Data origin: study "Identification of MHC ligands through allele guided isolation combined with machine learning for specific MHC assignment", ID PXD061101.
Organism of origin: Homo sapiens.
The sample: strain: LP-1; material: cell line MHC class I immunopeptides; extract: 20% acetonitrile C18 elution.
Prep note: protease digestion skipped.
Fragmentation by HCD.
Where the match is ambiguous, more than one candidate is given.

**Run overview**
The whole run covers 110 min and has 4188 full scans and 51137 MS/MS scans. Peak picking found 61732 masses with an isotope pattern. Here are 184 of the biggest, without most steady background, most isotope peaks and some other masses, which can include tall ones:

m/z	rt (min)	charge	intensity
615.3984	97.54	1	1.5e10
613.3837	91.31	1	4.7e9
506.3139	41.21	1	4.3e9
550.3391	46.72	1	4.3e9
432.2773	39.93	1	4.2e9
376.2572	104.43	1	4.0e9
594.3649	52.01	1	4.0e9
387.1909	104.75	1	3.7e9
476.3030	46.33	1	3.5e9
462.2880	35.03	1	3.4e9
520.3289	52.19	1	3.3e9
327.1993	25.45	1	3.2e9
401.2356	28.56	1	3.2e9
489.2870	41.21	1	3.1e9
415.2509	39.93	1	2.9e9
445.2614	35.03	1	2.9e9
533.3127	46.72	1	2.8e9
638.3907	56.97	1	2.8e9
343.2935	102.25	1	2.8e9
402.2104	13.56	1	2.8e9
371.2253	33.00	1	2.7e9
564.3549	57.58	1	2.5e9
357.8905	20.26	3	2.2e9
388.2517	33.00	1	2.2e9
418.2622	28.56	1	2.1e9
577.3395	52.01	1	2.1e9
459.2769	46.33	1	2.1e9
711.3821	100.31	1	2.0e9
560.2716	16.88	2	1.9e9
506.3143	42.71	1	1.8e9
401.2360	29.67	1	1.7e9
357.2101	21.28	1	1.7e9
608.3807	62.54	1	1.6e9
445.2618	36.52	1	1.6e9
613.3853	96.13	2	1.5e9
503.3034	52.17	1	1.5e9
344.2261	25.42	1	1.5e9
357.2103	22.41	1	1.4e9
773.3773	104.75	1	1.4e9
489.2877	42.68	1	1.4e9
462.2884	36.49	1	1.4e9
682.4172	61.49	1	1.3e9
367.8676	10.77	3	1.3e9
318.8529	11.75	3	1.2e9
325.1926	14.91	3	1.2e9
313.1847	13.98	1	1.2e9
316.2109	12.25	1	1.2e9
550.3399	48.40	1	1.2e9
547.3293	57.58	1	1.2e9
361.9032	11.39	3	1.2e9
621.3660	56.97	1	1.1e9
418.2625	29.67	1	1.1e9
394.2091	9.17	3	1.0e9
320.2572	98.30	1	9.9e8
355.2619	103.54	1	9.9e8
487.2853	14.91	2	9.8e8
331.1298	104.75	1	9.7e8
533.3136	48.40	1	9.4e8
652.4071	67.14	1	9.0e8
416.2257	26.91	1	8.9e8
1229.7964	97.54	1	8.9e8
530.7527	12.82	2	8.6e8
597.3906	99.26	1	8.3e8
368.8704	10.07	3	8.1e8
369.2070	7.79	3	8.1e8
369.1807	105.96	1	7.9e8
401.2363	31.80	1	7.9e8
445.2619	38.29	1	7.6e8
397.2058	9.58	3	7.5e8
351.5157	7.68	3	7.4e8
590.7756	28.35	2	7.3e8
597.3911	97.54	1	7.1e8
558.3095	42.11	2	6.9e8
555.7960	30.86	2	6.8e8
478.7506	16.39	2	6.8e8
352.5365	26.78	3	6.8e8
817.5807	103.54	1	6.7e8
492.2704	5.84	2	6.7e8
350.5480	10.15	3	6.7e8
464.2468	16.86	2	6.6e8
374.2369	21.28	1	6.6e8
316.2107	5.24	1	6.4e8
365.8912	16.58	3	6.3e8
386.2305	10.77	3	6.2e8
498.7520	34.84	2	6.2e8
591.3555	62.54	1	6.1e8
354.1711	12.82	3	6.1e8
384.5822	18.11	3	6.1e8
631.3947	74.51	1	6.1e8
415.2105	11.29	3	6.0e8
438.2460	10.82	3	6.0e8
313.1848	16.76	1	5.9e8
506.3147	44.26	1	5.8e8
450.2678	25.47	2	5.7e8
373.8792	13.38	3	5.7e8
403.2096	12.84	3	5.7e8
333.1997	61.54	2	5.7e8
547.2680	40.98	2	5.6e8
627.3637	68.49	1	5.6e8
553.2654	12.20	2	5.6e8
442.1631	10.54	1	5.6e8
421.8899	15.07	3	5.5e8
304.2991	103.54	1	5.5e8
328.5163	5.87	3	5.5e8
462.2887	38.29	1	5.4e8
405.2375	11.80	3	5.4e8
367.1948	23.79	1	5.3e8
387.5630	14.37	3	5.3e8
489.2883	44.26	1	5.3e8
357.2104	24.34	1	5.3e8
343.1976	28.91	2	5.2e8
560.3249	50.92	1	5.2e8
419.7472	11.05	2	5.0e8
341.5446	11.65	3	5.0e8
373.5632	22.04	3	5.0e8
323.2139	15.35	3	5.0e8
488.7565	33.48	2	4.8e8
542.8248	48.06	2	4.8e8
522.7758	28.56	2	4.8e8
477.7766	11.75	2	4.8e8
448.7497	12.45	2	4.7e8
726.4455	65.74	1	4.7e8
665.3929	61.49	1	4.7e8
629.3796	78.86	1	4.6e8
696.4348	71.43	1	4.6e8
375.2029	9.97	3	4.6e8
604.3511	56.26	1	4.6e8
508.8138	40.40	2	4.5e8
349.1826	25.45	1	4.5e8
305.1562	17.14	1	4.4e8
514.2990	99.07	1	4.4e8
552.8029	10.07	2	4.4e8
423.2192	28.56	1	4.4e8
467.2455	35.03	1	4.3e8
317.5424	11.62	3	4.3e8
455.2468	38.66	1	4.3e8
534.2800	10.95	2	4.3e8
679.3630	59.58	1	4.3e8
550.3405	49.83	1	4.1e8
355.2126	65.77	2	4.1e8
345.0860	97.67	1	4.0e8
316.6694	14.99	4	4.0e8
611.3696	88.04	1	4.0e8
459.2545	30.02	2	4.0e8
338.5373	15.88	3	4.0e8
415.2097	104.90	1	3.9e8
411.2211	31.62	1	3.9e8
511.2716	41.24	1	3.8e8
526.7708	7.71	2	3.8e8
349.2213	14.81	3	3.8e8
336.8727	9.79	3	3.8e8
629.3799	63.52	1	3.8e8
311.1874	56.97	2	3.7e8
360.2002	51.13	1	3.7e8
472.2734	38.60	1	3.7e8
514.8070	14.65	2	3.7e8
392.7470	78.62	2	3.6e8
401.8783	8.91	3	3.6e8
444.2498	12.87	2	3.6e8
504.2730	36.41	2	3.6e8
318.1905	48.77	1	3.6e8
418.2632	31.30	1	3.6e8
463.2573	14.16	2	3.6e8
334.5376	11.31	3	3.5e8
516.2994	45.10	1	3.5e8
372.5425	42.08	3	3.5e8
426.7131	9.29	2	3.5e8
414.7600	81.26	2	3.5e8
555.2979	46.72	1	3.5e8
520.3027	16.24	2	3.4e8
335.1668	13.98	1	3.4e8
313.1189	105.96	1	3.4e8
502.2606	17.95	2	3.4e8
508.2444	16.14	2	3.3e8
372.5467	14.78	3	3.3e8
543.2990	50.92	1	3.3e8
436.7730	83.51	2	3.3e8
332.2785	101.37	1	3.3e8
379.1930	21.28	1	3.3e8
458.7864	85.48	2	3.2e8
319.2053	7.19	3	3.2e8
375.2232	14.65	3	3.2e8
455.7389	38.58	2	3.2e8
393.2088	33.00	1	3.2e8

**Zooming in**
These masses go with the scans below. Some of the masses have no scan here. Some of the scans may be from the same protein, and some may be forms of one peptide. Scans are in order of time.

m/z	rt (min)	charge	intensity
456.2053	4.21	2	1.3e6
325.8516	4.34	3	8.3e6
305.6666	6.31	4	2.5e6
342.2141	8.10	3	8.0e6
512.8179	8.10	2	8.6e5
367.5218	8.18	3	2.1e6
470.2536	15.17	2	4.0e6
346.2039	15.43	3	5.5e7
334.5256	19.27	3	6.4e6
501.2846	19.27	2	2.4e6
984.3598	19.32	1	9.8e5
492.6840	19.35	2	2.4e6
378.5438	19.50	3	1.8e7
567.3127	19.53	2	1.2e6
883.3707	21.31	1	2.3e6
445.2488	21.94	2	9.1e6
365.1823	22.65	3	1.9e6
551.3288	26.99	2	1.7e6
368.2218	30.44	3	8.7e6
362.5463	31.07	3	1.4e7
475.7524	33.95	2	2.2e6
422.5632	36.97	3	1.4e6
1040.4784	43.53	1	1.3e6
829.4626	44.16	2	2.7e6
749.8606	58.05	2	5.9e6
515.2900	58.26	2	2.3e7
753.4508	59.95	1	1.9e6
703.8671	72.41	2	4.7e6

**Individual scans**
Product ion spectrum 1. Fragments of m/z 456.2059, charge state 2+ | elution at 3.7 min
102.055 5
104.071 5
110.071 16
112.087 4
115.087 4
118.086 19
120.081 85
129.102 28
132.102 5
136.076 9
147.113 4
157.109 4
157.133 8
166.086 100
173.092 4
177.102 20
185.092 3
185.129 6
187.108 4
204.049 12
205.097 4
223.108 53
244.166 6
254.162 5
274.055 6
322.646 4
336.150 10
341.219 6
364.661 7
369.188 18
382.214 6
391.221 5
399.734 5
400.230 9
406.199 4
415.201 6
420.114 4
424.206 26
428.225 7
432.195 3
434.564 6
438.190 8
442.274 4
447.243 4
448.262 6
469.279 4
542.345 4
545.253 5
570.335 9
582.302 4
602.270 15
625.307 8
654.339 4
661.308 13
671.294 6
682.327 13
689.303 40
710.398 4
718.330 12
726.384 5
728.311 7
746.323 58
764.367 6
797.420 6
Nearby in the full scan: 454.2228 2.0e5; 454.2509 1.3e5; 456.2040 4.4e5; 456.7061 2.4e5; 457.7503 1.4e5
Peak assignments: 166.086 y1 +F, 223.108 y2 +G, 764.367 y8, 545.253 b5, 602.270 b6 +G, 689.303 b7 +S, 746.323 b8 +G, 205.097 y2-H2O, 625.307 b7-CH4SO, 671.294 b7-H2O, 336.150 b7-H2O++, 682.327 b8-CH4SO, 728.311 b8-H2O, 364.661 b8-H2O++, 661.308 a7, 718.330 a8, 424.206 parent-CH4SO++, 254.162 internal PR, 112.087 imm. R-NH3, 120.081 imm. F
Top candidate: M[Oxidation]PRGSGSGF
Probability correct: 99%
Also possible: none in contention
Protein: SAFB-like transcription modulator (SLTM, Q9NWH9)

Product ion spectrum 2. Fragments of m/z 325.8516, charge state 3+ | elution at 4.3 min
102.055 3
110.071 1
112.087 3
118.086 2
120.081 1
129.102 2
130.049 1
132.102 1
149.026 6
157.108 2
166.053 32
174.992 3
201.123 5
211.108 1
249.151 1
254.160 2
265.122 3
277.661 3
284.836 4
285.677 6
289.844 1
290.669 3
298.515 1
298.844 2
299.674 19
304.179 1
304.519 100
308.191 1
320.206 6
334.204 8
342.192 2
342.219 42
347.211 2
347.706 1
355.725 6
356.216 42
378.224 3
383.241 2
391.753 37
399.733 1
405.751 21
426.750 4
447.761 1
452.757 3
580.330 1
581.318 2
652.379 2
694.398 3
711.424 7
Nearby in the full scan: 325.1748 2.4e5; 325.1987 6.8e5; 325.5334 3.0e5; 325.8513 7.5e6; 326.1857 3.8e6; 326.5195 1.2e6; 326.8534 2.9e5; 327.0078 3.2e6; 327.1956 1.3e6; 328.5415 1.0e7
Peak assignments: 166.053 y1 +M[Oxidation], 265.122 y2 +V, 254.160 b2 +RP, 249.151 b4++ +RS, 299.674 b5++ +T, 711.424 b6 +L, 356.216 b6++, 405.751 b7++ +V, 102.055 y1-CH4SO, 201.123 y2-CH4SO, 580.330 b5-H2O, 581.318 b5-NH3, 290.669 b5-H2O++, 694.398 b6-NH3, 347.211 b6-H2O++, 347.706 b6-NH3++, 304.519 parent-CH4SO+++, 112.087 imm. R-NH3
Top candidate: RPRSTLVM[Oxidation]
Probability correct: 99%
Also possible: none in contention
Protein: FGFR1 oncogene partner 2 (FGFR1OP2, Q9NVK5)

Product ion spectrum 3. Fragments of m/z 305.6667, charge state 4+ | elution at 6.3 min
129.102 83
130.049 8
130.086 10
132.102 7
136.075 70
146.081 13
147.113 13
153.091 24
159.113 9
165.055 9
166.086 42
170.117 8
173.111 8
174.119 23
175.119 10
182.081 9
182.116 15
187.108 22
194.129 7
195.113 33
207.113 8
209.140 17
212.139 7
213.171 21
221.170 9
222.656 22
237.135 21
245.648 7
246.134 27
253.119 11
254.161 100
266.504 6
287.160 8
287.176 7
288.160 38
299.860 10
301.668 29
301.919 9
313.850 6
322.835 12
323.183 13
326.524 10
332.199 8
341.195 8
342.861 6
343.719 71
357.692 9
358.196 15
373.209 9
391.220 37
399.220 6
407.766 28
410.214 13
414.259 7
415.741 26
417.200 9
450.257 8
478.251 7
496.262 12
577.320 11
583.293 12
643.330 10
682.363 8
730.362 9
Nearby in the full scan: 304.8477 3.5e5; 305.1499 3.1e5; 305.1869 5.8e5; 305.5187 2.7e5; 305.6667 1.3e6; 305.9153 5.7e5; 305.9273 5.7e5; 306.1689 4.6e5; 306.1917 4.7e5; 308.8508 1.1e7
Peak assignments: 166.086 y1 +F, 253.119 y2 +S, 643.330 y5 +PRH, 730.362 y6 +S, 322.835 y8+++ +HV, 254.161 b2 +RP, 391.220 b3 +H, 245.648 b4++ +V, 577.320 b5 +S, 415.741 b7++ +PR, 323.183 b8+++ +H, 237.135 b2-NH3, 373.209 b3-H2O, 187.108 b3-H2O++, 341.195 internal SPR, 478.251 internal SPRH
Top candidate: RPHVSPRHSF
Probability correct: 99%
Also possible: none in contention
Protein: Transcription factor RelB (RELB, Q01201)

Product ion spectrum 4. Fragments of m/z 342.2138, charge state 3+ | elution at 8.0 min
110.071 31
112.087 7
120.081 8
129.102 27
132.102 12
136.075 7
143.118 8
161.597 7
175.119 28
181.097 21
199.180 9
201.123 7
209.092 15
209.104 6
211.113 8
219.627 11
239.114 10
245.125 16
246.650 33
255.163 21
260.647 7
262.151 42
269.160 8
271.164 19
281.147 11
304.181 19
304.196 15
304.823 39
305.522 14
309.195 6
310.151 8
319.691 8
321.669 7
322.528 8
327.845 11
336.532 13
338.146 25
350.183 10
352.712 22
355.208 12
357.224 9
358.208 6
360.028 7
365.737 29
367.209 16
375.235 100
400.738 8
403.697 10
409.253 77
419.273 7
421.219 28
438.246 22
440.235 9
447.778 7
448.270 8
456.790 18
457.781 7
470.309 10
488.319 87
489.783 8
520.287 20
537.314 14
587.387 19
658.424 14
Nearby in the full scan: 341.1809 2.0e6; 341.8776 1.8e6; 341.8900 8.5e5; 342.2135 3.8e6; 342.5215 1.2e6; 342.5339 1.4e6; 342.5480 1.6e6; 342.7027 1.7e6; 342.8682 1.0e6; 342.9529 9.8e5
Peak assignments: 175.119 y1 +R, 262.151 y2 +S, 375.235 y3 +L, 488.319 y4 +I, 587.387 y5 +V, 658.424 y6 +A, 367.209 b3 +KTH, 438.246 b4 +A, 219.627 b4++, 537.314 b5 +V, 269.160 b5++, 245.125 y2-NH3, 357.224 y3-H2O, 358.208 y3-NH3, 470.309 y4-H2O, 350.183 b3-NH3, 421.219 b4-NH3, 211.113 b4-NH3++, 520.287 b5-NH3, 260.647 b5-NH3++, 201.123 internal LS, 209.104 internal HA, 239.114 internal TH, 310.151 internal THA, 110.071 imm. H, 112.087 imm. R-NH3
Top candidate: KTHAVILSR
Probability correct: 99%
Also possible: none in contention
Protein: Secernin-2 (SCRN2, Q96FV2)

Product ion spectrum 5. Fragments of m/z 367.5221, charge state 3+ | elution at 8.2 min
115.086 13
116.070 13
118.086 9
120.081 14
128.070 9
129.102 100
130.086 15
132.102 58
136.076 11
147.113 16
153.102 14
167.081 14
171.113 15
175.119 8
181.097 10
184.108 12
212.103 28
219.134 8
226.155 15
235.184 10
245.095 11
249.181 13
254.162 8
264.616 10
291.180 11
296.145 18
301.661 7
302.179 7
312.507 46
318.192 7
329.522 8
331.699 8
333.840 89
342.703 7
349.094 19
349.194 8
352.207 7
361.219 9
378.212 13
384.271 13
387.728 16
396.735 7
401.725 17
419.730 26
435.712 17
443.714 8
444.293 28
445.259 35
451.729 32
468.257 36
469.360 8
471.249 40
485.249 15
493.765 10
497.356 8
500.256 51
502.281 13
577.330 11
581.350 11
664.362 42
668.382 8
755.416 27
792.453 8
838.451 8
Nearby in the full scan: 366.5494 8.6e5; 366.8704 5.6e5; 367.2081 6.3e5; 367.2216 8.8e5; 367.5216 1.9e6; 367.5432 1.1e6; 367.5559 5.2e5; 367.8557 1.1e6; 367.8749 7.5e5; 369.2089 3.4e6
Peak assignments: 132.102 y1 +L, 444.293 y4 +GRV, 581.350 y5 +H, 291.180 y5++, 668.382 y6 +S, 755.416 y7 +S, 378.212 y7++, 451.729 y8++ +M[Oxidation], 500.256 y9++ +P, 333.840 y9+++, 838.451 y8-CH4SO, 419.730 y8-CH4SO++, 468.257 y9-CH4SO++, 181.097 b2-H2O, 171.113 a2
Top candidate: TPM[Oxidation]SSHGRVL
Probability correct: 99%
Also possible: none in contention
Protein: E3 ubiquitin-protein ligase AMFR (AMFR, Q9UKV5)

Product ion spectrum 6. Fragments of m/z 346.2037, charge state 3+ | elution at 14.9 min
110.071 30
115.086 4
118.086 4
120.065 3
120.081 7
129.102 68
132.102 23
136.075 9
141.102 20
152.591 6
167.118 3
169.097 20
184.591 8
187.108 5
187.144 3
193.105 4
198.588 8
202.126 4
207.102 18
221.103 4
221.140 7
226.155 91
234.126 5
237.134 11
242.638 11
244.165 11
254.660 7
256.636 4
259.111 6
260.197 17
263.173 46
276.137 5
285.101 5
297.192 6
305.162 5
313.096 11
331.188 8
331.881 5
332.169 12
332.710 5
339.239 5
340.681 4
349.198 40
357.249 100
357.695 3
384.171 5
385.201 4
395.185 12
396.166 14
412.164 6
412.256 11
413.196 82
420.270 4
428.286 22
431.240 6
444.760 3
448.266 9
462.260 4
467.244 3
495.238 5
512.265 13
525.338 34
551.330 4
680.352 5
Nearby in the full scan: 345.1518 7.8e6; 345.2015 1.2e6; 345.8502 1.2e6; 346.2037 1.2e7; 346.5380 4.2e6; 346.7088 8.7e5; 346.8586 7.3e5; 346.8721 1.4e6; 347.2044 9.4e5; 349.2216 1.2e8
Peak assignments: 132.102 y1 +L, 260.197 y2 +K, 357.249 y3 +P, 428.286 y4 +A, 525.338 y5 +P, 263.173 y5++, 276.137 b2 +KM[Oxidation], 413.196 b3 +H, 207.102 b3++, 512.265 b4 +V, 256.636 b4++, 305.162 b5++ +P, 680.352 b6 +A, 340.681 b6++, 339.239 y3-H2O, 254.660 y5-NH3++, 259.111 b2-NH3, 349.198 b3-CH4SO, 395.185 b3-H2O, 396.166 b3-NH3, 198.588 b3-NH3++, 448.266 b4-CH4SO, 495.238 b4-NH3, 332.169 b6-NH3++, 385.201 a3, 141.102 internal PA-CO, 169.097 internal PA, 226.155 internal PK, 237.134 internal HV, 285.101 internal M[Oxidation]H, 297.192 internal APK, 384.171 internal M[Oxidation]HV, 110.071 imm. H
Top candidate: KM[Oxidation]HVPAPKL
Probability correct: 99%
Also possible: none in contention
Protein: Ribosome biogenesis protein BOP1 (BOP1, Q14137)

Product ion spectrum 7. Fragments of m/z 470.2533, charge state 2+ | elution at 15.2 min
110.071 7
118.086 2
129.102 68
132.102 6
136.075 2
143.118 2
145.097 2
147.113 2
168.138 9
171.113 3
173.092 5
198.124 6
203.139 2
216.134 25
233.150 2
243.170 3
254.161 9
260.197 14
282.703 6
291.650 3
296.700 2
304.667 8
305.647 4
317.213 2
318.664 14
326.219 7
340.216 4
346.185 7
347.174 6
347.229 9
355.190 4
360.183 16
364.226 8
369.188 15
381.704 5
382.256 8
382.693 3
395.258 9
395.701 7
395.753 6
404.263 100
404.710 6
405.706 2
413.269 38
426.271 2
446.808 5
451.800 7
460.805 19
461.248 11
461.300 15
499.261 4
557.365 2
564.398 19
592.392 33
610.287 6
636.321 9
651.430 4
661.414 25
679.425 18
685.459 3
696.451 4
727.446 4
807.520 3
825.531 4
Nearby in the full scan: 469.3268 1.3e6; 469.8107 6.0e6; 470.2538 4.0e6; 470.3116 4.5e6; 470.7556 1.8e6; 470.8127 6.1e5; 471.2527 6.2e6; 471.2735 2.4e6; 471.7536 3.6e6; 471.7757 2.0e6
Peak assignments: 132.102 y1 +L, 203.139 y2 +A, 499.261 b5, 636.321 b6 +H, 318.664 b6++, 369.188 b7++ +T, 404.710 b8++ +A, 360.183 b7-H2O++, 395.701 b8-H2O++, 461.248 parent-H2O++, 110.071 imm. H
Top candidate: [Acetyl]-AARTGHTAL
Probability correct: 35%
Also possible: none in contention
Protein: Coenzyme Q-binding protein COQ10 homolog B, mitochondrial (COQ10B, Q9H8M1), if the peptide is right

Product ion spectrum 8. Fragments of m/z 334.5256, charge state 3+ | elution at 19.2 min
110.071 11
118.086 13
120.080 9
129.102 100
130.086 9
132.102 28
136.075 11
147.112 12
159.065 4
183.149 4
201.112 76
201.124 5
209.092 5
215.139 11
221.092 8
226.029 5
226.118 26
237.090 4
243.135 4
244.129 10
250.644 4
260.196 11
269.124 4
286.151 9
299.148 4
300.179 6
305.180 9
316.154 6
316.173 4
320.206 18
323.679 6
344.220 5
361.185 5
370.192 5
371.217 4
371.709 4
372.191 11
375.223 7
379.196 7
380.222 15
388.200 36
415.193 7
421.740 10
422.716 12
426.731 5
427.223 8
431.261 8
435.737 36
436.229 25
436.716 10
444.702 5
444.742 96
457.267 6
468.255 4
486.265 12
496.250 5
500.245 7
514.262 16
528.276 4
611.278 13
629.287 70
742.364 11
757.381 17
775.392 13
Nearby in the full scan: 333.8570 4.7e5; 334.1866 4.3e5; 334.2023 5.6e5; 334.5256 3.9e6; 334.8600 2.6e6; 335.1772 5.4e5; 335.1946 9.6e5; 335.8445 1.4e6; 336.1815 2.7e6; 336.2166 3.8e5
Peak assignments: 132.102 y1 +L, 260.196 y2 +K, 375.223 y3 +D, 380.222 y6++ +REV, 444.742 y7++ +E, 243.135 b2 +LE, 528.276 b4 +RE, 435.737 b7++ +VDK, 457.267 y4-NH3, 371.217 y6-H2O++, 371.709 y6-NH3++, 436.229 y7-NH3++, 426.731 b7-H2O++, 427.223 b7-NH3++, 215.139 a2, 415.193 internal ERE, 500.245 internal REVD, 514.262 internal EREV
Top candidate: LEREVDKL
Probability correct: 95%
Also possible: none in contention
Protein: Transcription factor MafF (MAFF, Q9ULX9)

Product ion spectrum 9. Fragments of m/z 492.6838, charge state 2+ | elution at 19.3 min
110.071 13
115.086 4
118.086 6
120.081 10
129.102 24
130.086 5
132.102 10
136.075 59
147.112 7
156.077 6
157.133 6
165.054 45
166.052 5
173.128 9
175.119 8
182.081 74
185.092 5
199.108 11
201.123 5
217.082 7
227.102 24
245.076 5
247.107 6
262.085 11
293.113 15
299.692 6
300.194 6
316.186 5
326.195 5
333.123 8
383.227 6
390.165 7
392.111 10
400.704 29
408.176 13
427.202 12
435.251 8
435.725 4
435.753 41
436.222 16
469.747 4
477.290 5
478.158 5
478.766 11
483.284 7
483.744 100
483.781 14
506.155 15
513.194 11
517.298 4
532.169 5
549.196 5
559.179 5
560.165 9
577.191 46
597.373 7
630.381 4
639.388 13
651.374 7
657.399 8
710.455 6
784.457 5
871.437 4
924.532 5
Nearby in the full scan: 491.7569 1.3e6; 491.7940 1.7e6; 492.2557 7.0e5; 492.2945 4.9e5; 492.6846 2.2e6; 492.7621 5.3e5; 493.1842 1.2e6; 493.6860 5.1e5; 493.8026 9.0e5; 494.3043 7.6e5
Peak assignments: 182.081 y1 +Y, 408.176 y3 +PE, 245.076 b2 +DE, 392.111 b3 +M[Oxidation], 506.155 b4 +N, 577.191 b5 +A, 293.113 y2-H2O, 390.165 y3-H2O, 513.194 b5-CH4SO, 559.179 b5-H2O, 560.165 b5-NH3, 217.082 a2, 478.158 a4, 549.196 a5, 333.123 internal M[Oxidation]NA, 136.075 imm. Y
Top candidate: DEM[Oxidation]NAPEY
Probability correct: 99%
Also possible: none in contention
Protein: Centrosomal protein of 162 kDa (CEP162, Q5TB80)

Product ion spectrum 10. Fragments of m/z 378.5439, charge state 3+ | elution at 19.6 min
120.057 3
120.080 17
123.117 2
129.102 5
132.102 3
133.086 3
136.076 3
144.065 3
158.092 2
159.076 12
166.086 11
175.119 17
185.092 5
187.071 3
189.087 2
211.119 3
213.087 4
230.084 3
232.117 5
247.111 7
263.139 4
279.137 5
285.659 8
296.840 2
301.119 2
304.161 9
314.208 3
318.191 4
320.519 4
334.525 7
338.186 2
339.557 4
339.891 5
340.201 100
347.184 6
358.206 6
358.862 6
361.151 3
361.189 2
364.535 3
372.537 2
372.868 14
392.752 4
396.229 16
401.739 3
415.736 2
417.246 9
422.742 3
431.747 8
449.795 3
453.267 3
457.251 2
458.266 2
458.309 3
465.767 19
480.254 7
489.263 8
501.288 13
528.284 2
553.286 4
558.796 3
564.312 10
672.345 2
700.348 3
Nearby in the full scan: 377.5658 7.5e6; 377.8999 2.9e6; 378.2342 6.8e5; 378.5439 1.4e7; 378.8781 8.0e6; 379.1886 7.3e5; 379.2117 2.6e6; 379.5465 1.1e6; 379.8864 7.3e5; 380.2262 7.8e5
Peak assignments: 175.119 y1 +R, 304.161 y2 +E, 417.246 y3 +L, 564.312 y4 +F, 396.229 y6++ +AR, 340.201 y8+++ +AR, 187.071 b2 +DA, 285.659 b5++ +RAR, 415.736 b7++ +FL, 480.254 b8++ +E, 158.092 y1-NH3, 465.767 y7-NH3++, 501.288 y8-NH3++, 553.286 b5-NH3, 700.348 b6-NH3, 159.076 a2, 372.537 parent-H2O+++, 372.868 parent-NH3+++, 120.080 imm. F
Top candidate: DARARFLER
Probability correct: 98%
Also possible: none in contention
Protein: Probable ATP-dependent RNA helicase DHX40 (DHX40, Q8IX18)

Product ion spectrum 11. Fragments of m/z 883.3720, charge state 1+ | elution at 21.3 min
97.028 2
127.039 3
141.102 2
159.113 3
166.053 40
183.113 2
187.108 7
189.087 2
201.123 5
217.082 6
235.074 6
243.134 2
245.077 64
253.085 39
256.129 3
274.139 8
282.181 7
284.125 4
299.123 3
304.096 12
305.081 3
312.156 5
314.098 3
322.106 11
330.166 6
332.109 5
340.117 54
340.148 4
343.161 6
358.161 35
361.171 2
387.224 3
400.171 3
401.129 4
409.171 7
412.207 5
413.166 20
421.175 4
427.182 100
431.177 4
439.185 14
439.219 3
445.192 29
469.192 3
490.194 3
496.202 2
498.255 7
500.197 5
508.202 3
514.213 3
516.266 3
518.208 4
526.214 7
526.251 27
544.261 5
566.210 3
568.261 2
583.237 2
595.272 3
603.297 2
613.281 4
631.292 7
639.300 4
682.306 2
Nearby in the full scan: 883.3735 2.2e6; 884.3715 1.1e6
Peak assignments: 166.053 y1 +M[Oxidation], 253.085 y2 +S, 340.117 y3 +S, 439.185 y4 +V, 526.214 y5 +S, 639.300 y6 +I, 245.077 b2 +DE, 358.161 b3 +I, 445.192 b4 +S, 544.261 b5 +V, 631.292 b6 +S, 189.087 y2-CH4SO, 235.074 y2-H2O, 322.106 y3-H2O, 421.175 y4-H2O, 508.202 y5-H2O, 427.182 b4-H2O, 526.251 b5-H2O, 613.281 b6-H2O, 217.082 a2, 330.166 a3, 516.266 a5, 603.297 a6, 159.113 internal SV-CO, 183.113 internal IS-H2O, 187.108 internal SV, 201.123 internal IS, 243.134 internal EI, 256.129 internal SVS-H2O, 274.139 internal SVS, 361.171 internal SVSS, 387.224 internal ISVS
Top candidate: DEISVSSM[Oxidation]
Probability correct: 99%
Also possible: none in contention
Protein: A-kinase anchor protein 9 (AKAP9, Q99996)

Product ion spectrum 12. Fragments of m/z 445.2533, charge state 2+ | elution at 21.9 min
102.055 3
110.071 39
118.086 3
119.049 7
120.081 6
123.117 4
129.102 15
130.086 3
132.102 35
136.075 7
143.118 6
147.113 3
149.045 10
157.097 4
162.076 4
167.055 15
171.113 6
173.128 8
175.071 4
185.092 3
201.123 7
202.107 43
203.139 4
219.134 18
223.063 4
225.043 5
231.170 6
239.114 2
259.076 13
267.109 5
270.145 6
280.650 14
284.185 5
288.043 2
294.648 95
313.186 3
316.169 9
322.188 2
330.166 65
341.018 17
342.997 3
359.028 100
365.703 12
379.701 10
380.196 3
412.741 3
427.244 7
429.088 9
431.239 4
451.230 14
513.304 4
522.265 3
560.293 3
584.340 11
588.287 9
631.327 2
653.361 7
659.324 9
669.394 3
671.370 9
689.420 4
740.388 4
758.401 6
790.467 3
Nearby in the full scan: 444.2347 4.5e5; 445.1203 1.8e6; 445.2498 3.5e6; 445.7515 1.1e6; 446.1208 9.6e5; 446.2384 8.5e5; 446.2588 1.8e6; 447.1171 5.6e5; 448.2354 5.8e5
Peak assignments: 132.102 y1 +L, 219.134 y2 +S, 185.092 b2 +SP, 313.186 b3 +K, 513.304 b5 +TV, 584.340 b6 +A, 671.370 b7 +S, 758.401 b8 +S, 379.701 b8++, 201.123 y2-H2O, 653.361 b7-H2O, 740.388 b8-H2O, 157.097 a2
Top candidate: SPKTVASSL
Probability correct: 95%
Also possible: none in contention
Protein: Zinc finger protein 346 (ZNF346, Q9UL40)

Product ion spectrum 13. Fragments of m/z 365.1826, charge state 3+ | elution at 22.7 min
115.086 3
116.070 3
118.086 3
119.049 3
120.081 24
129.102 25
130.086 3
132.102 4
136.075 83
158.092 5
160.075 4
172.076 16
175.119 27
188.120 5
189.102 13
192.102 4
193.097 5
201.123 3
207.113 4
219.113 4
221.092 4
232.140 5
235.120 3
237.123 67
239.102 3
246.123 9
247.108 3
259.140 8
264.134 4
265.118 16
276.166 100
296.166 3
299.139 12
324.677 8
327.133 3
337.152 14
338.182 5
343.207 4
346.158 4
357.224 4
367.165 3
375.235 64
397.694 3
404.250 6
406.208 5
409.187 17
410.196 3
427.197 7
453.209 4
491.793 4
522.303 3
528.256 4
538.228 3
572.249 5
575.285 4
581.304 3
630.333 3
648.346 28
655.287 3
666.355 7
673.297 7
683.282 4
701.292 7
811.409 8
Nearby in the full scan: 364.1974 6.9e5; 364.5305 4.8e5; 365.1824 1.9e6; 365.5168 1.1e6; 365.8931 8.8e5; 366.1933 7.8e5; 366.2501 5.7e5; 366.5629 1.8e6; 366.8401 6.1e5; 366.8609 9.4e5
Peak assignments: 175.119 y1 +R, 276.166 y2 +T, 375.235 y3 +V, 188.120 y3++, 522.303 y4 +F, 666.355 y6 +GS, 265.118 b2 +TY, 158.092 y1-NH3, 259.140 y2-NH3, 357.224 y3-H2O, 296.166 y5-H2O++, 648.346 y6-H2O, 324.677 y6-H2O++, 811.409 y7-H2O, 406.208 y7-H2O++, 247.108 b2-H2O, 701.292 b6-H2O, 237.123 a2, 193.097 internal YG-CO, 201.123 internal VT, 221.092 internal YG, 299.139 internal YY-CO, 327.133 internal YY, 120.081 imm. F, 136.075 imm. Y
Top candidate: TYYGSFVTR
Probability correct: 99%
Also possible: none in contention
Protein: Eukaryotic translation initiation factor 3 subunit H (EIF3H, O15372)

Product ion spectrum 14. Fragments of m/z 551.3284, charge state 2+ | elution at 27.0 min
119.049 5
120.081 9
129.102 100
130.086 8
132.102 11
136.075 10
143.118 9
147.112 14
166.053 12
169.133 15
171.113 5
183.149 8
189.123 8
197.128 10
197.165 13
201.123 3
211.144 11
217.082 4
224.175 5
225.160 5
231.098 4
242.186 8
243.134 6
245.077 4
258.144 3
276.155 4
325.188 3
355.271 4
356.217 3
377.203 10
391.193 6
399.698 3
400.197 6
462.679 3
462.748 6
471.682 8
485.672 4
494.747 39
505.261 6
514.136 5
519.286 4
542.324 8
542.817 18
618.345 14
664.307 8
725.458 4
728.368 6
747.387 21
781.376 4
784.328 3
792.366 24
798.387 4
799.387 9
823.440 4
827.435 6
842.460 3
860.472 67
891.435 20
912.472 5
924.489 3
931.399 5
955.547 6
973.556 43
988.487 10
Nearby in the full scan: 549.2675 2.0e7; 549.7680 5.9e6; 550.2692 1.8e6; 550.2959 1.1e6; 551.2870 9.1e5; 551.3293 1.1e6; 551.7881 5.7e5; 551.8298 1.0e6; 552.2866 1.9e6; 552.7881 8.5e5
Peak assignments: 147.112 y1 +K, 276.155 y2 +E, 377.203 y3 +T, 505.261 y4 +Q, 618.345 y5 +I, 747.387 y6 +E, 860.472 y7 +L, 973.556 y8 +L, 242.186 b2 +KL, 355.271 b3 +L, 725.458 b6 +EIQ, 955.547 b8 +TE, 129.102 y1-H2O, 130.086 y1-NH3, 258.144 y2-H2O, 842.460 y7-H2O, 224.175 b2-H2O, 225.160 b2-NH3, 542.324 parent-H2O++, 542.817 parent-NH3++, 356.217 internal LLE
Top candidate: KLLEIQTEK
Probability correct: 99%
Also possible: none in contention
Protein: Centromere protein H (CENPH, Q9H3R5)

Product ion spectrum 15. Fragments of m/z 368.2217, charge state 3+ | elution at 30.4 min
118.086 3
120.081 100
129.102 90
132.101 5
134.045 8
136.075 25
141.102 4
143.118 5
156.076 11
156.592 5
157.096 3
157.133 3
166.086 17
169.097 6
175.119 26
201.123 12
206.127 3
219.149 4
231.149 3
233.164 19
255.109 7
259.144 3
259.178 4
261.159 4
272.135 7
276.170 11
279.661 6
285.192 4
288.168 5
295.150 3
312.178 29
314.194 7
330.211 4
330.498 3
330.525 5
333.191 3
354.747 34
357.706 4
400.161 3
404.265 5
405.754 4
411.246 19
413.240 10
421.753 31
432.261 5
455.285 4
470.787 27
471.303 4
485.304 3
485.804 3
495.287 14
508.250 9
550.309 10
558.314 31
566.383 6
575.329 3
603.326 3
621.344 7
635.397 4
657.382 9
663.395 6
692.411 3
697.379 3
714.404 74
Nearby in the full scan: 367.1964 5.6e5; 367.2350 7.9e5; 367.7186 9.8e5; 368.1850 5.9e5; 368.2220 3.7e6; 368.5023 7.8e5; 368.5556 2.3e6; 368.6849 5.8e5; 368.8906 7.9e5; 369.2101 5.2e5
Peak assignments: 175.119 y1 +R, 312.178 y2 +H, 156.592 y2++, 411.246 y3 +V, 206.127 y3++, 558.314 y4 +F, 279.661 y4++, 657.382 y5 +V, 714.404 y6 +G, 357.706 y6++, 421.753 y7++ +K, 495.287 y8++ +F, 330.525 y8+++, 261.159 b2 +IF, 692.411 b6, 295.150 y2-NH3, 697.379 y6-NH3, 413.240 y7-NH3++, 233.164 a2, 129.102 internal GV-CO, 157.096 internal GV, 276.170 internal FK, 285.192 internal KGV, 333.191 internal FKG, 432.261 internal FKGV, 120.081 imm. F
Top candidate: IFKGVFVHR
Probability correct: 99%
Also possible: none in contention
Protein: Cohesin subunit SA-2 (STAG2, Q8N3U4)

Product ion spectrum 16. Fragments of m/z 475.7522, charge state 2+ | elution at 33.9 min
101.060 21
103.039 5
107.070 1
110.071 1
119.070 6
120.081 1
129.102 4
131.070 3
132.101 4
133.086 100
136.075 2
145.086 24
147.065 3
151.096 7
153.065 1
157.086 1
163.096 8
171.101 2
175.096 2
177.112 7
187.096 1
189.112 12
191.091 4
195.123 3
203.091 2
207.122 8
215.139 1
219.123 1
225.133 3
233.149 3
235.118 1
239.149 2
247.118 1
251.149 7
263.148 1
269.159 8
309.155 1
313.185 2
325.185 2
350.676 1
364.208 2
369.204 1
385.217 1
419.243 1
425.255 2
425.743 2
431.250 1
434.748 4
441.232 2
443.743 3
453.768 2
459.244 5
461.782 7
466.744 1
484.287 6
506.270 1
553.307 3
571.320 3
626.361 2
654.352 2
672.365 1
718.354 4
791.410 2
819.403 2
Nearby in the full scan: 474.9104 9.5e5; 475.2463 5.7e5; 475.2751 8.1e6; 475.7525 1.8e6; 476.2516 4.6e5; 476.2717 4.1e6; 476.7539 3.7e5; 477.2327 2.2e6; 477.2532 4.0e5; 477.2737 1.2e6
Peak assignments: 132.101 y1 +L, 233.149 y2 +T, 385.217 b3 +DRI, 484.287 b4 +V, 571.320 b5 +S, 718.354 b6 +M[Oxidation], 819.403 b7 +T, 215.139 y2-H2O, 553.307 b5-H2O, 654.352 b6-CH4SO, 350.676 b6-H2O++, 791.410 a7, 466.744 parent-H2O++
Top candidate: DRIVSM[Oxidation]TL
Probability correct: 90%
Also possible: none in contention
Protein: Cohesin subunit SA-2 (STAG2, Q8N3U4) (or a close relative)

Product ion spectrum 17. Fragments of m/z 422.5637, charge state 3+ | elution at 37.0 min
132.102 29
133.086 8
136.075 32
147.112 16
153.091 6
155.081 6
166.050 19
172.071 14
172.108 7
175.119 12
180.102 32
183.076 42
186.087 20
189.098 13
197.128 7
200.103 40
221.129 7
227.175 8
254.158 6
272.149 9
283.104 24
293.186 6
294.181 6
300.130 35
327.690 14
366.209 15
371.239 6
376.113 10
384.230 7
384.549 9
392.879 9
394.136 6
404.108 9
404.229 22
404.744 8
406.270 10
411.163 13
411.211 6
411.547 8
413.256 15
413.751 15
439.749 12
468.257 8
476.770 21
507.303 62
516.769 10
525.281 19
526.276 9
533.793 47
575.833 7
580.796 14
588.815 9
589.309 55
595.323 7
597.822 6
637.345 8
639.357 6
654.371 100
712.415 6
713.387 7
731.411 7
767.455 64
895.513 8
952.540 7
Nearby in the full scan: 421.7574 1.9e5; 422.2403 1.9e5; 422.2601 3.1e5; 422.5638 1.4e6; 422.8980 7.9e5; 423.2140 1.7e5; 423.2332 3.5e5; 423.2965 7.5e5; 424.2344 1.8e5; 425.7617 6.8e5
Peak assignments: 147.112 y1 +K, 294.181 y2 +F, 507.303 y4 +GR, 254.158 y4++, 654.371 y5 +F, 327.690 y5++, 767.455 y6 +L, 384.230 y6++, 895.513 y7 +Q, 952.540 y8 +G, 476.770 y8++, 533.793 y9++ +N, 597.822 y10++ +Q, 200.103 b2 +AQ, 637.345 y5-NH3, 439.749 y7-NH3++, 468.257 y8-NH3++, 525.281 y9-NH3++, 589.309 y10-NH3++, 183.076 b2-NH3, 172.108 a2, 172.071 internal NG, 186.087 internal GQ, 300.130 internal QNG
Top candidate: AQNGQLFGRFK
Probability correct: 99%
Also possible: none in contention
Protein: Probable helicase with zinc finger domain (HELZ, P42694)

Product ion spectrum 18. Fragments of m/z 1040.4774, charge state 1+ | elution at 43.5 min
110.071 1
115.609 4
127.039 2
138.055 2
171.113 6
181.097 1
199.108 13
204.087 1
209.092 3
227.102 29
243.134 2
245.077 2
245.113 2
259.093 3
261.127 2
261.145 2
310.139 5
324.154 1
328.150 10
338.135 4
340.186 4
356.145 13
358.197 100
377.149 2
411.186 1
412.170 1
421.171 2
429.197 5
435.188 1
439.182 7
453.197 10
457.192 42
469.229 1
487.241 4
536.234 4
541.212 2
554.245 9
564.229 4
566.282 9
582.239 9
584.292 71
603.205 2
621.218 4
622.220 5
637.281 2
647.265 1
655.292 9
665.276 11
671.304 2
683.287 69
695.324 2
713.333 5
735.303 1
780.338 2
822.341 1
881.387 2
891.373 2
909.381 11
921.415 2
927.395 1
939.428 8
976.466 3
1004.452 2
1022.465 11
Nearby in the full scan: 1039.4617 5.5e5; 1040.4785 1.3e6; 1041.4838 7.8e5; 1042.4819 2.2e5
Peak assignments: 261.145 y2 +EL, 358.197 y3 +P, 487.241 y4 +E, 584.292 y5 +P, 713.333 y6 +E, 939.428 y8 +PE, 199.108 b2 +TP, 328.150 b3 +E, 457.192 b4 +E, 554.245 b5 +P, 683.287 b6 +E, 780.338 b7 +P, 909.381 b8 +E, 243.134 y2-H2O, 340.186 y3-H2O, 469.229 y4-H2O, 566.282 y5-H2O, 695.324 y6-H2O, 921.415 y8-H2O, 439.182 b4-H2O, 536.234 b5-H2O, 665.276 b6-H2O, 891.373 b8-H2O, 171.113 a2, 429.197 a4, 655.292 a6, 881.387 a8, 1022.465 parent-H2O, 209.092 internal PE-H2O, 227.102 internal PE, 259.093 internal EE, 324.154 internal PEP, 338.135 internal PEE-H2O, 356.145 internal PEE, 453.197 internal PEEP, 582.239 internal PEEPE
Top candidate: TPEEPEPEL
Probability correct: 99%
Also possible: none in contention
Protein: Nucleolar protein 3 (NOL3, O60936)

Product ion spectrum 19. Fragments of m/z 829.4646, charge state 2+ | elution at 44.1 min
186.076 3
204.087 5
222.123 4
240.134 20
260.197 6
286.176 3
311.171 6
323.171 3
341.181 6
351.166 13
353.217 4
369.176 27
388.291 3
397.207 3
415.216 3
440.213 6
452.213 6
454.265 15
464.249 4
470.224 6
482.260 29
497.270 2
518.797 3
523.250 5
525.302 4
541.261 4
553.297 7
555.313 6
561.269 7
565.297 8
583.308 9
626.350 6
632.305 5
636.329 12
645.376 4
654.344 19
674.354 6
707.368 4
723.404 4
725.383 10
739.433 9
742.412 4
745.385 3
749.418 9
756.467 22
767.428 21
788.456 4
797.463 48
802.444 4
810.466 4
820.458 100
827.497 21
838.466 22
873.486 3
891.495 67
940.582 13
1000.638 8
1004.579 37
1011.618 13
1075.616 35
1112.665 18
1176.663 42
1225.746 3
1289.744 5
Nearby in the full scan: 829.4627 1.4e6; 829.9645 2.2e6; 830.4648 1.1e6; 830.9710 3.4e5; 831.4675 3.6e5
Peak assignments: 260.197 y2 +IK, 388.291 y3 +K, 723.404 y6 +STM[Oxidation], 820.458 y7 +P, 891.495 y8 +A, 1004.579 y9 +L, 1075.616 y10 +A, 1176.663 y11 +T, 1289.744 y12 +I, 645.376 y12++, 240.134 b2 +[Gln->pyro-Glu]-QK, 369.176 b3 +E, 482.260 b4 +I, 583.308 b5 +T, 654.344 b6 +A, 767.428 b7 +L, 838.466 b8 +A, 802.444 y7-H2O, 827.497 y8-CH4SO, 873.486 y8-H2O, 940.582 y9-CH4SO, 1011.618 y10-CH4SO, 1112.665 y11-CH4SO, 1225.746 y12-CH4SO, 222.123 b2-H2O, 351.166 b3-H2O, 464.249 b4-H2O, 565.297 b5-H2O, 636.329 b6-H2O, 749.418 b7-H2O, 553.297 b11-H2O++, 341.181 a3, 454.265 a4, 555.313 a5, 626.350 a6, 739.433 a7, 810.466 a8, 797.463 parent-CH4SO++, 286.176 internal ITA, 353.217 internal ALAP, 415.216 internal EITA, 561.269 internal PSTM[Oxidation]K, 674.354 internal PSTM[Oxidation]KI
Top candidate: [Gln->pyro-Glu]-QKEITALAPSTM[Oxidation]KIK
Probability correct: 99%
Also possible: none in contention
Protein: Actin, cytoplasmic 2 (ACTG1, P63261) (or a close relative)

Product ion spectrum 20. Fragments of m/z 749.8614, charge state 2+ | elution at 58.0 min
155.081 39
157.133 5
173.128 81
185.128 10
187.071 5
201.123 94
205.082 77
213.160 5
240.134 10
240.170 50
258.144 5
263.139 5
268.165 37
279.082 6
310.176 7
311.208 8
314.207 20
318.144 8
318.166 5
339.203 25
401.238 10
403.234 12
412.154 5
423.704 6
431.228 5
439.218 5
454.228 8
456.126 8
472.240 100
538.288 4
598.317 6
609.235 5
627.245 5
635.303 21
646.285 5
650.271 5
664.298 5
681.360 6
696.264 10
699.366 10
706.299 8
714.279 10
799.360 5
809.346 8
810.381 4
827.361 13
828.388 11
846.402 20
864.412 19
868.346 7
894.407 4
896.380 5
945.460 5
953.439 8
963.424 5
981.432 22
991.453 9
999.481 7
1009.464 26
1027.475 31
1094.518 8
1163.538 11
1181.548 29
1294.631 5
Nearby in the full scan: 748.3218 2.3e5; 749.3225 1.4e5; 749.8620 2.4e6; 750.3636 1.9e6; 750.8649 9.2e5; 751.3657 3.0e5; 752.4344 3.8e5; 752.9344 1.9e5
Peak assignments: 205.082 y2 +AD, 318.166 y3 +I, 472.240 y5 +PG, 635.303 y6 +Y, 201.123 b2 +TV, 314.207 b3 +L, 401.238 b4 +S, 864.412 b9, 1027.475 b10 +Y, 1181.548 b12 +PG, 1294.631 b13 +I, 187.071 y2-H2O, 454.228 y5-H2O, 598.317 b7-H2O, 699.366 b8-H2O, 846.402 b9-H2O, 1009.464 b10-H2O, 1163.538 b12-H2O, 173.128 a2, 999.481 a10, 155.081 internal PG, 157.133 internal IA-CO, 185.128 internal IA, 213.160 internal VL, 240.134 internal LSG-H2O, 258.144 internal LSG, 268.165 internal PGI, 318.144 internal YPG, 339.203 internal PGIA, 412.154 internal TM[Oxidation]Y, 431.228 internal YPGI
Top candidate: TVLSGGTTM[Oxidation]YPGIAD
Probability correct: 99%
Also possible: none in contention
Protein: Actin, cytoplasmic 2 (ACTG1, P63261) (or a close relative)

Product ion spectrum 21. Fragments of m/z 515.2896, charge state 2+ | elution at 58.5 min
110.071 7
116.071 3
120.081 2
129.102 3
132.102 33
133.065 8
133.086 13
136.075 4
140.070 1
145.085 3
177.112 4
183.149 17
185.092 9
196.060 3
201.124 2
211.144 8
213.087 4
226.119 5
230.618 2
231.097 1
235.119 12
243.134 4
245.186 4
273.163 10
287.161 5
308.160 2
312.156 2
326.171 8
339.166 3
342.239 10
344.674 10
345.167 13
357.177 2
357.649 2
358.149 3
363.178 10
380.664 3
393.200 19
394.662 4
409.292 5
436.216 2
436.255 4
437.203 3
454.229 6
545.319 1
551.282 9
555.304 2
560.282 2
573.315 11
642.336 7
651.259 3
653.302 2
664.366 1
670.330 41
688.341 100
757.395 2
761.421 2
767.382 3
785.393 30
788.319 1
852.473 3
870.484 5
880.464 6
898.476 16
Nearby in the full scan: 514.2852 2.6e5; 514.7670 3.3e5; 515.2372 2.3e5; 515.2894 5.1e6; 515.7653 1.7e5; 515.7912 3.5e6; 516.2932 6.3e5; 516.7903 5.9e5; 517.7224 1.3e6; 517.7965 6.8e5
Peak assignments: 132.102 y1 +L, 245.186 y2 +L, 342.239 y3 +P, 235.119 b2 +HP, 363.178 b3 +Q, 230.618 b4++ +P, 573.315 b5 +I, 287.161 b5++, 688.341 b6 +D, 344.674 b6++, 785.393 b7 +P, 393.200 b7++, 898.476 b8 +L, 345.167 b3-H2O, 555.304 b5-H2O, 670.330 b6-H2O, 767.382 b7-H2O, 880.464 b8-H2O, 545.319 a5, 757.395 a7, 870.484 a8, 183.149 internal PI-CO, 185.092 internal DP-CO, 211.144 internal PI, 213.087 internal DP, 226.119 internal PQ, 326.171 internal PID, 436.255 internal PQPI, 454.229 internal QPID, 551.282 internal PQPID, 110.071 imm. H
Top candidate: HPQPIDPLL
Probability correct: 95%
Also possible: none in contention
Protein: Cullin-associated NEDD8-dissociated protein 1 (CAND1, Q86VP6)

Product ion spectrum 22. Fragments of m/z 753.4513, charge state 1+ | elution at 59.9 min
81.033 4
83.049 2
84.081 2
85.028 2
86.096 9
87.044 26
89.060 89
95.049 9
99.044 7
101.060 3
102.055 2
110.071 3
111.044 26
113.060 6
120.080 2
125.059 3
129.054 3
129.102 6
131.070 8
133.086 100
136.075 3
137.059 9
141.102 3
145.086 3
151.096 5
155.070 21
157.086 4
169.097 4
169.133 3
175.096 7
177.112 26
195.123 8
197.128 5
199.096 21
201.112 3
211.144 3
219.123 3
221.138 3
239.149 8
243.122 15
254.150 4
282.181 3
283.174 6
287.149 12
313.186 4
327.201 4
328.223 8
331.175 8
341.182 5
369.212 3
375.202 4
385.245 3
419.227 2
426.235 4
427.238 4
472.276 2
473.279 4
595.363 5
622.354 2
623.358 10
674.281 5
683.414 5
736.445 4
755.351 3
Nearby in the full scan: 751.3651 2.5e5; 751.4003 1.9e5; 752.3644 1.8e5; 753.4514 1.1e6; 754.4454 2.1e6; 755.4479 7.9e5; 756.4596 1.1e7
Peak assignments: 328.223 y3 +PVL, 385.245 y4 +G, 472.276 y5 +S, 169.097 b2 +AP, 282.181 b3 +L, 369.212 b4 +S, 426.235 b5 +G, 622.354 b7 +PV, 141.102 a2, 86.096 imm. L/I
Top candidate: APLSGPVL
Probability correct: 90%
Also possible: none in contention
Protein: Glutathione hydrolase 1 proenzyme (GGT1, P19440)

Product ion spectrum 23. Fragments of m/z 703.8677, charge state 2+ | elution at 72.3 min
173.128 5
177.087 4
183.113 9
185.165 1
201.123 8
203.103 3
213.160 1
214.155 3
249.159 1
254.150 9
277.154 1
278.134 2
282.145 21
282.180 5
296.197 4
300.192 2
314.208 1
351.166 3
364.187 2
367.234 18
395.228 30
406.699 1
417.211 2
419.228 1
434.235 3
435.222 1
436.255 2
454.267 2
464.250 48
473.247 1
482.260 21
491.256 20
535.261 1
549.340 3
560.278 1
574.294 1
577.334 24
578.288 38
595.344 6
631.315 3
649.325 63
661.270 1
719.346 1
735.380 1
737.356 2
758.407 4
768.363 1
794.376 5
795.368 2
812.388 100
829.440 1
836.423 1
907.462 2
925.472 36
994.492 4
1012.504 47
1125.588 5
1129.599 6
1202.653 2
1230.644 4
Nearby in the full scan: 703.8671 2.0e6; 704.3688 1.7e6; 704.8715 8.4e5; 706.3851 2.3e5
Peak assignments: 177.087 y2 +TG, 278.134 y3 +T, 434.235 y4 +R, 491.256 y5 +G, 578.288 y6 +S, 649.325 y7 +A, 812.388 y8 +Y, 406.699 y8++, 925.472 y9 +L, 1012.504 y10 +S, 1125.588 y11 +L, 282.145 b3 +[Gln->pyro-Glu]-QAV, 395.228 b4 +L, 482.260 b5 +S, 595.344 b6 +L, 758.407 b7 +Y, 829.440 b8 +A, 1129.599 b11 +SGR, 1230.644 b12 +T, 417.211 y4-NH3, 473.247 y5-H2O, 560.278 y6-H2O, 631.315 y7-H2O, 794.376 y8-H2O, 795.368 y8-NH3, 907.462 y9-H2O, 994.492 y10-H2O, 464.250 b5-H2O, 577.334 b6-H2O, 254.150 a3, 367.234 a4, 454.267 a5, 1202.653 a12, 173.128 internal LS-CO, 183.113 internal LS-H2O, 185.165 internal VL-CO, 201.123 internal LS, 203.103 internal TT, 213.160 internal VL, 249.159 internal LY-CO, 277.154 internal LY, 282.180 internal VLS-H2O, 296.197 internal LSL-H2O, 300.192 internal VLS, 314.208 internal LSL, 364.187 internal SLY, 435.222 internal SLYA
Top candidate: [Gln->pyro-Glu]-QAVLSLYASGRTTG
Probability correct: 99%
Also possible: none in contention
Protein: Actin, cytoplasmic 2 (ACTG1, P63261) (or a close relative)

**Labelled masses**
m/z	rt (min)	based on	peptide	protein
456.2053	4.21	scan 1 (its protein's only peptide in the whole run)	M[Oxidation]PRGSGSGF	SLTM (rests on one peptide)
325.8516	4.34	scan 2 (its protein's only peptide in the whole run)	RPRSTLVM[Oxidation]	FGFR1OP2 (rests on one peptide)
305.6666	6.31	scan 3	RPHVSPRHSF	RELB
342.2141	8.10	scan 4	KTHAVILSR	SCRN2
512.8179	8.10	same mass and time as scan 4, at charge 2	KTHAVILSR	SCRN2
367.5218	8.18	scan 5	TPM[Oxidation]SSHGRVL	AMFR
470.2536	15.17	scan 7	[Acetyl]-AARTGHTAL (only a guess)	COQ10B, if the peptide is right
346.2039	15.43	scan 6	KM[Oxidation]HVPAPKL	BOP1
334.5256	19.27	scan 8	LEREVDKL	MAFF
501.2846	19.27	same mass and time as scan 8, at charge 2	LEREVDKL	MAFF
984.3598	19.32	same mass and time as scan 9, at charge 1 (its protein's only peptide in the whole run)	DEM[Oxidation]NAPEY	CEP162 (rests on one peptide)
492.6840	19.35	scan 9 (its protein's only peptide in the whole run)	DEM[Oxidation]NAPEY	CEP162 (rests on one peptide)
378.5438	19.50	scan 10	DARARFLER	DHX40
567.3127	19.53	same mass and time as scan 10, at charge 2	DARARFLER	DHX40
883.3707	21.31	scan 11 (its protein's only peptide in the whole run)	DEISVSSM[Oxidation]	AKAP9 (rests on one peptide)
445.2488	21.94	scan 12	SPKTVASSL	ZNF346
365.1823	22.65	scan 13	TYYGSFVTR	EIF3H
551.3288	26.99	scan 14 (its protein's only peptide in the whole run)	KLLEIQTEK	CENPH (rests on one peptide)
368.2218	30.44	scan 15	IFKGVFVHR	STAG2
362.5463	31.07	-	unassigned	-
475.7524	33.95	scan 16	DRIVSM[Oxidation]TL	STAG2 (or a close relative)
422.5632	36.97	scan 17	AQNGQLFGRFK	HELZ
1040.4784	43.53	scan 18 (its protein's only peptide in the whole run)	TPEEPEPEL	NOL3 (rests on one peptide)
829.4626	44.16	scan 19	[Gln->pyro-Glu]-QKEITALAPSTM[Oxidation]KIK	ACTG1 (or a close relative)
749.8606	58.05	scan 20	TVLSGGTTM[Oxidation]YPGIAD	ACTG1 (or a close relative)
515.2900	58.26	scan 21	HPQPIDPLL	CAND1
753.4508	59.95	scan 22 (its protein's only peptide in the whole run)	APLSGPVL	GGT1 (rests on one peptide)
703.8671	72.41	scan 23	[Gln->pyro-Glu]-QAVLSLYASGRTTG	ACTG1 (or a close relative)

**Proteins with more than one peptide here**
- Scans 15 and 16: 2 peptides of Cohesin subunit SA-2 (STAG2, Q8N3U4). These scans cover residues 288-296 and 373-380 of its 1231 residues. 1 of the peptides could also come from a close relative.
- Scans 19, 20 and 23: 3 peptides of Actin, cytoplasmic 2 (ACTG1, P63261). These scans cover residues 137-150, 297-311 and 314-328 of its 375 residues. Each could also come from a close relative.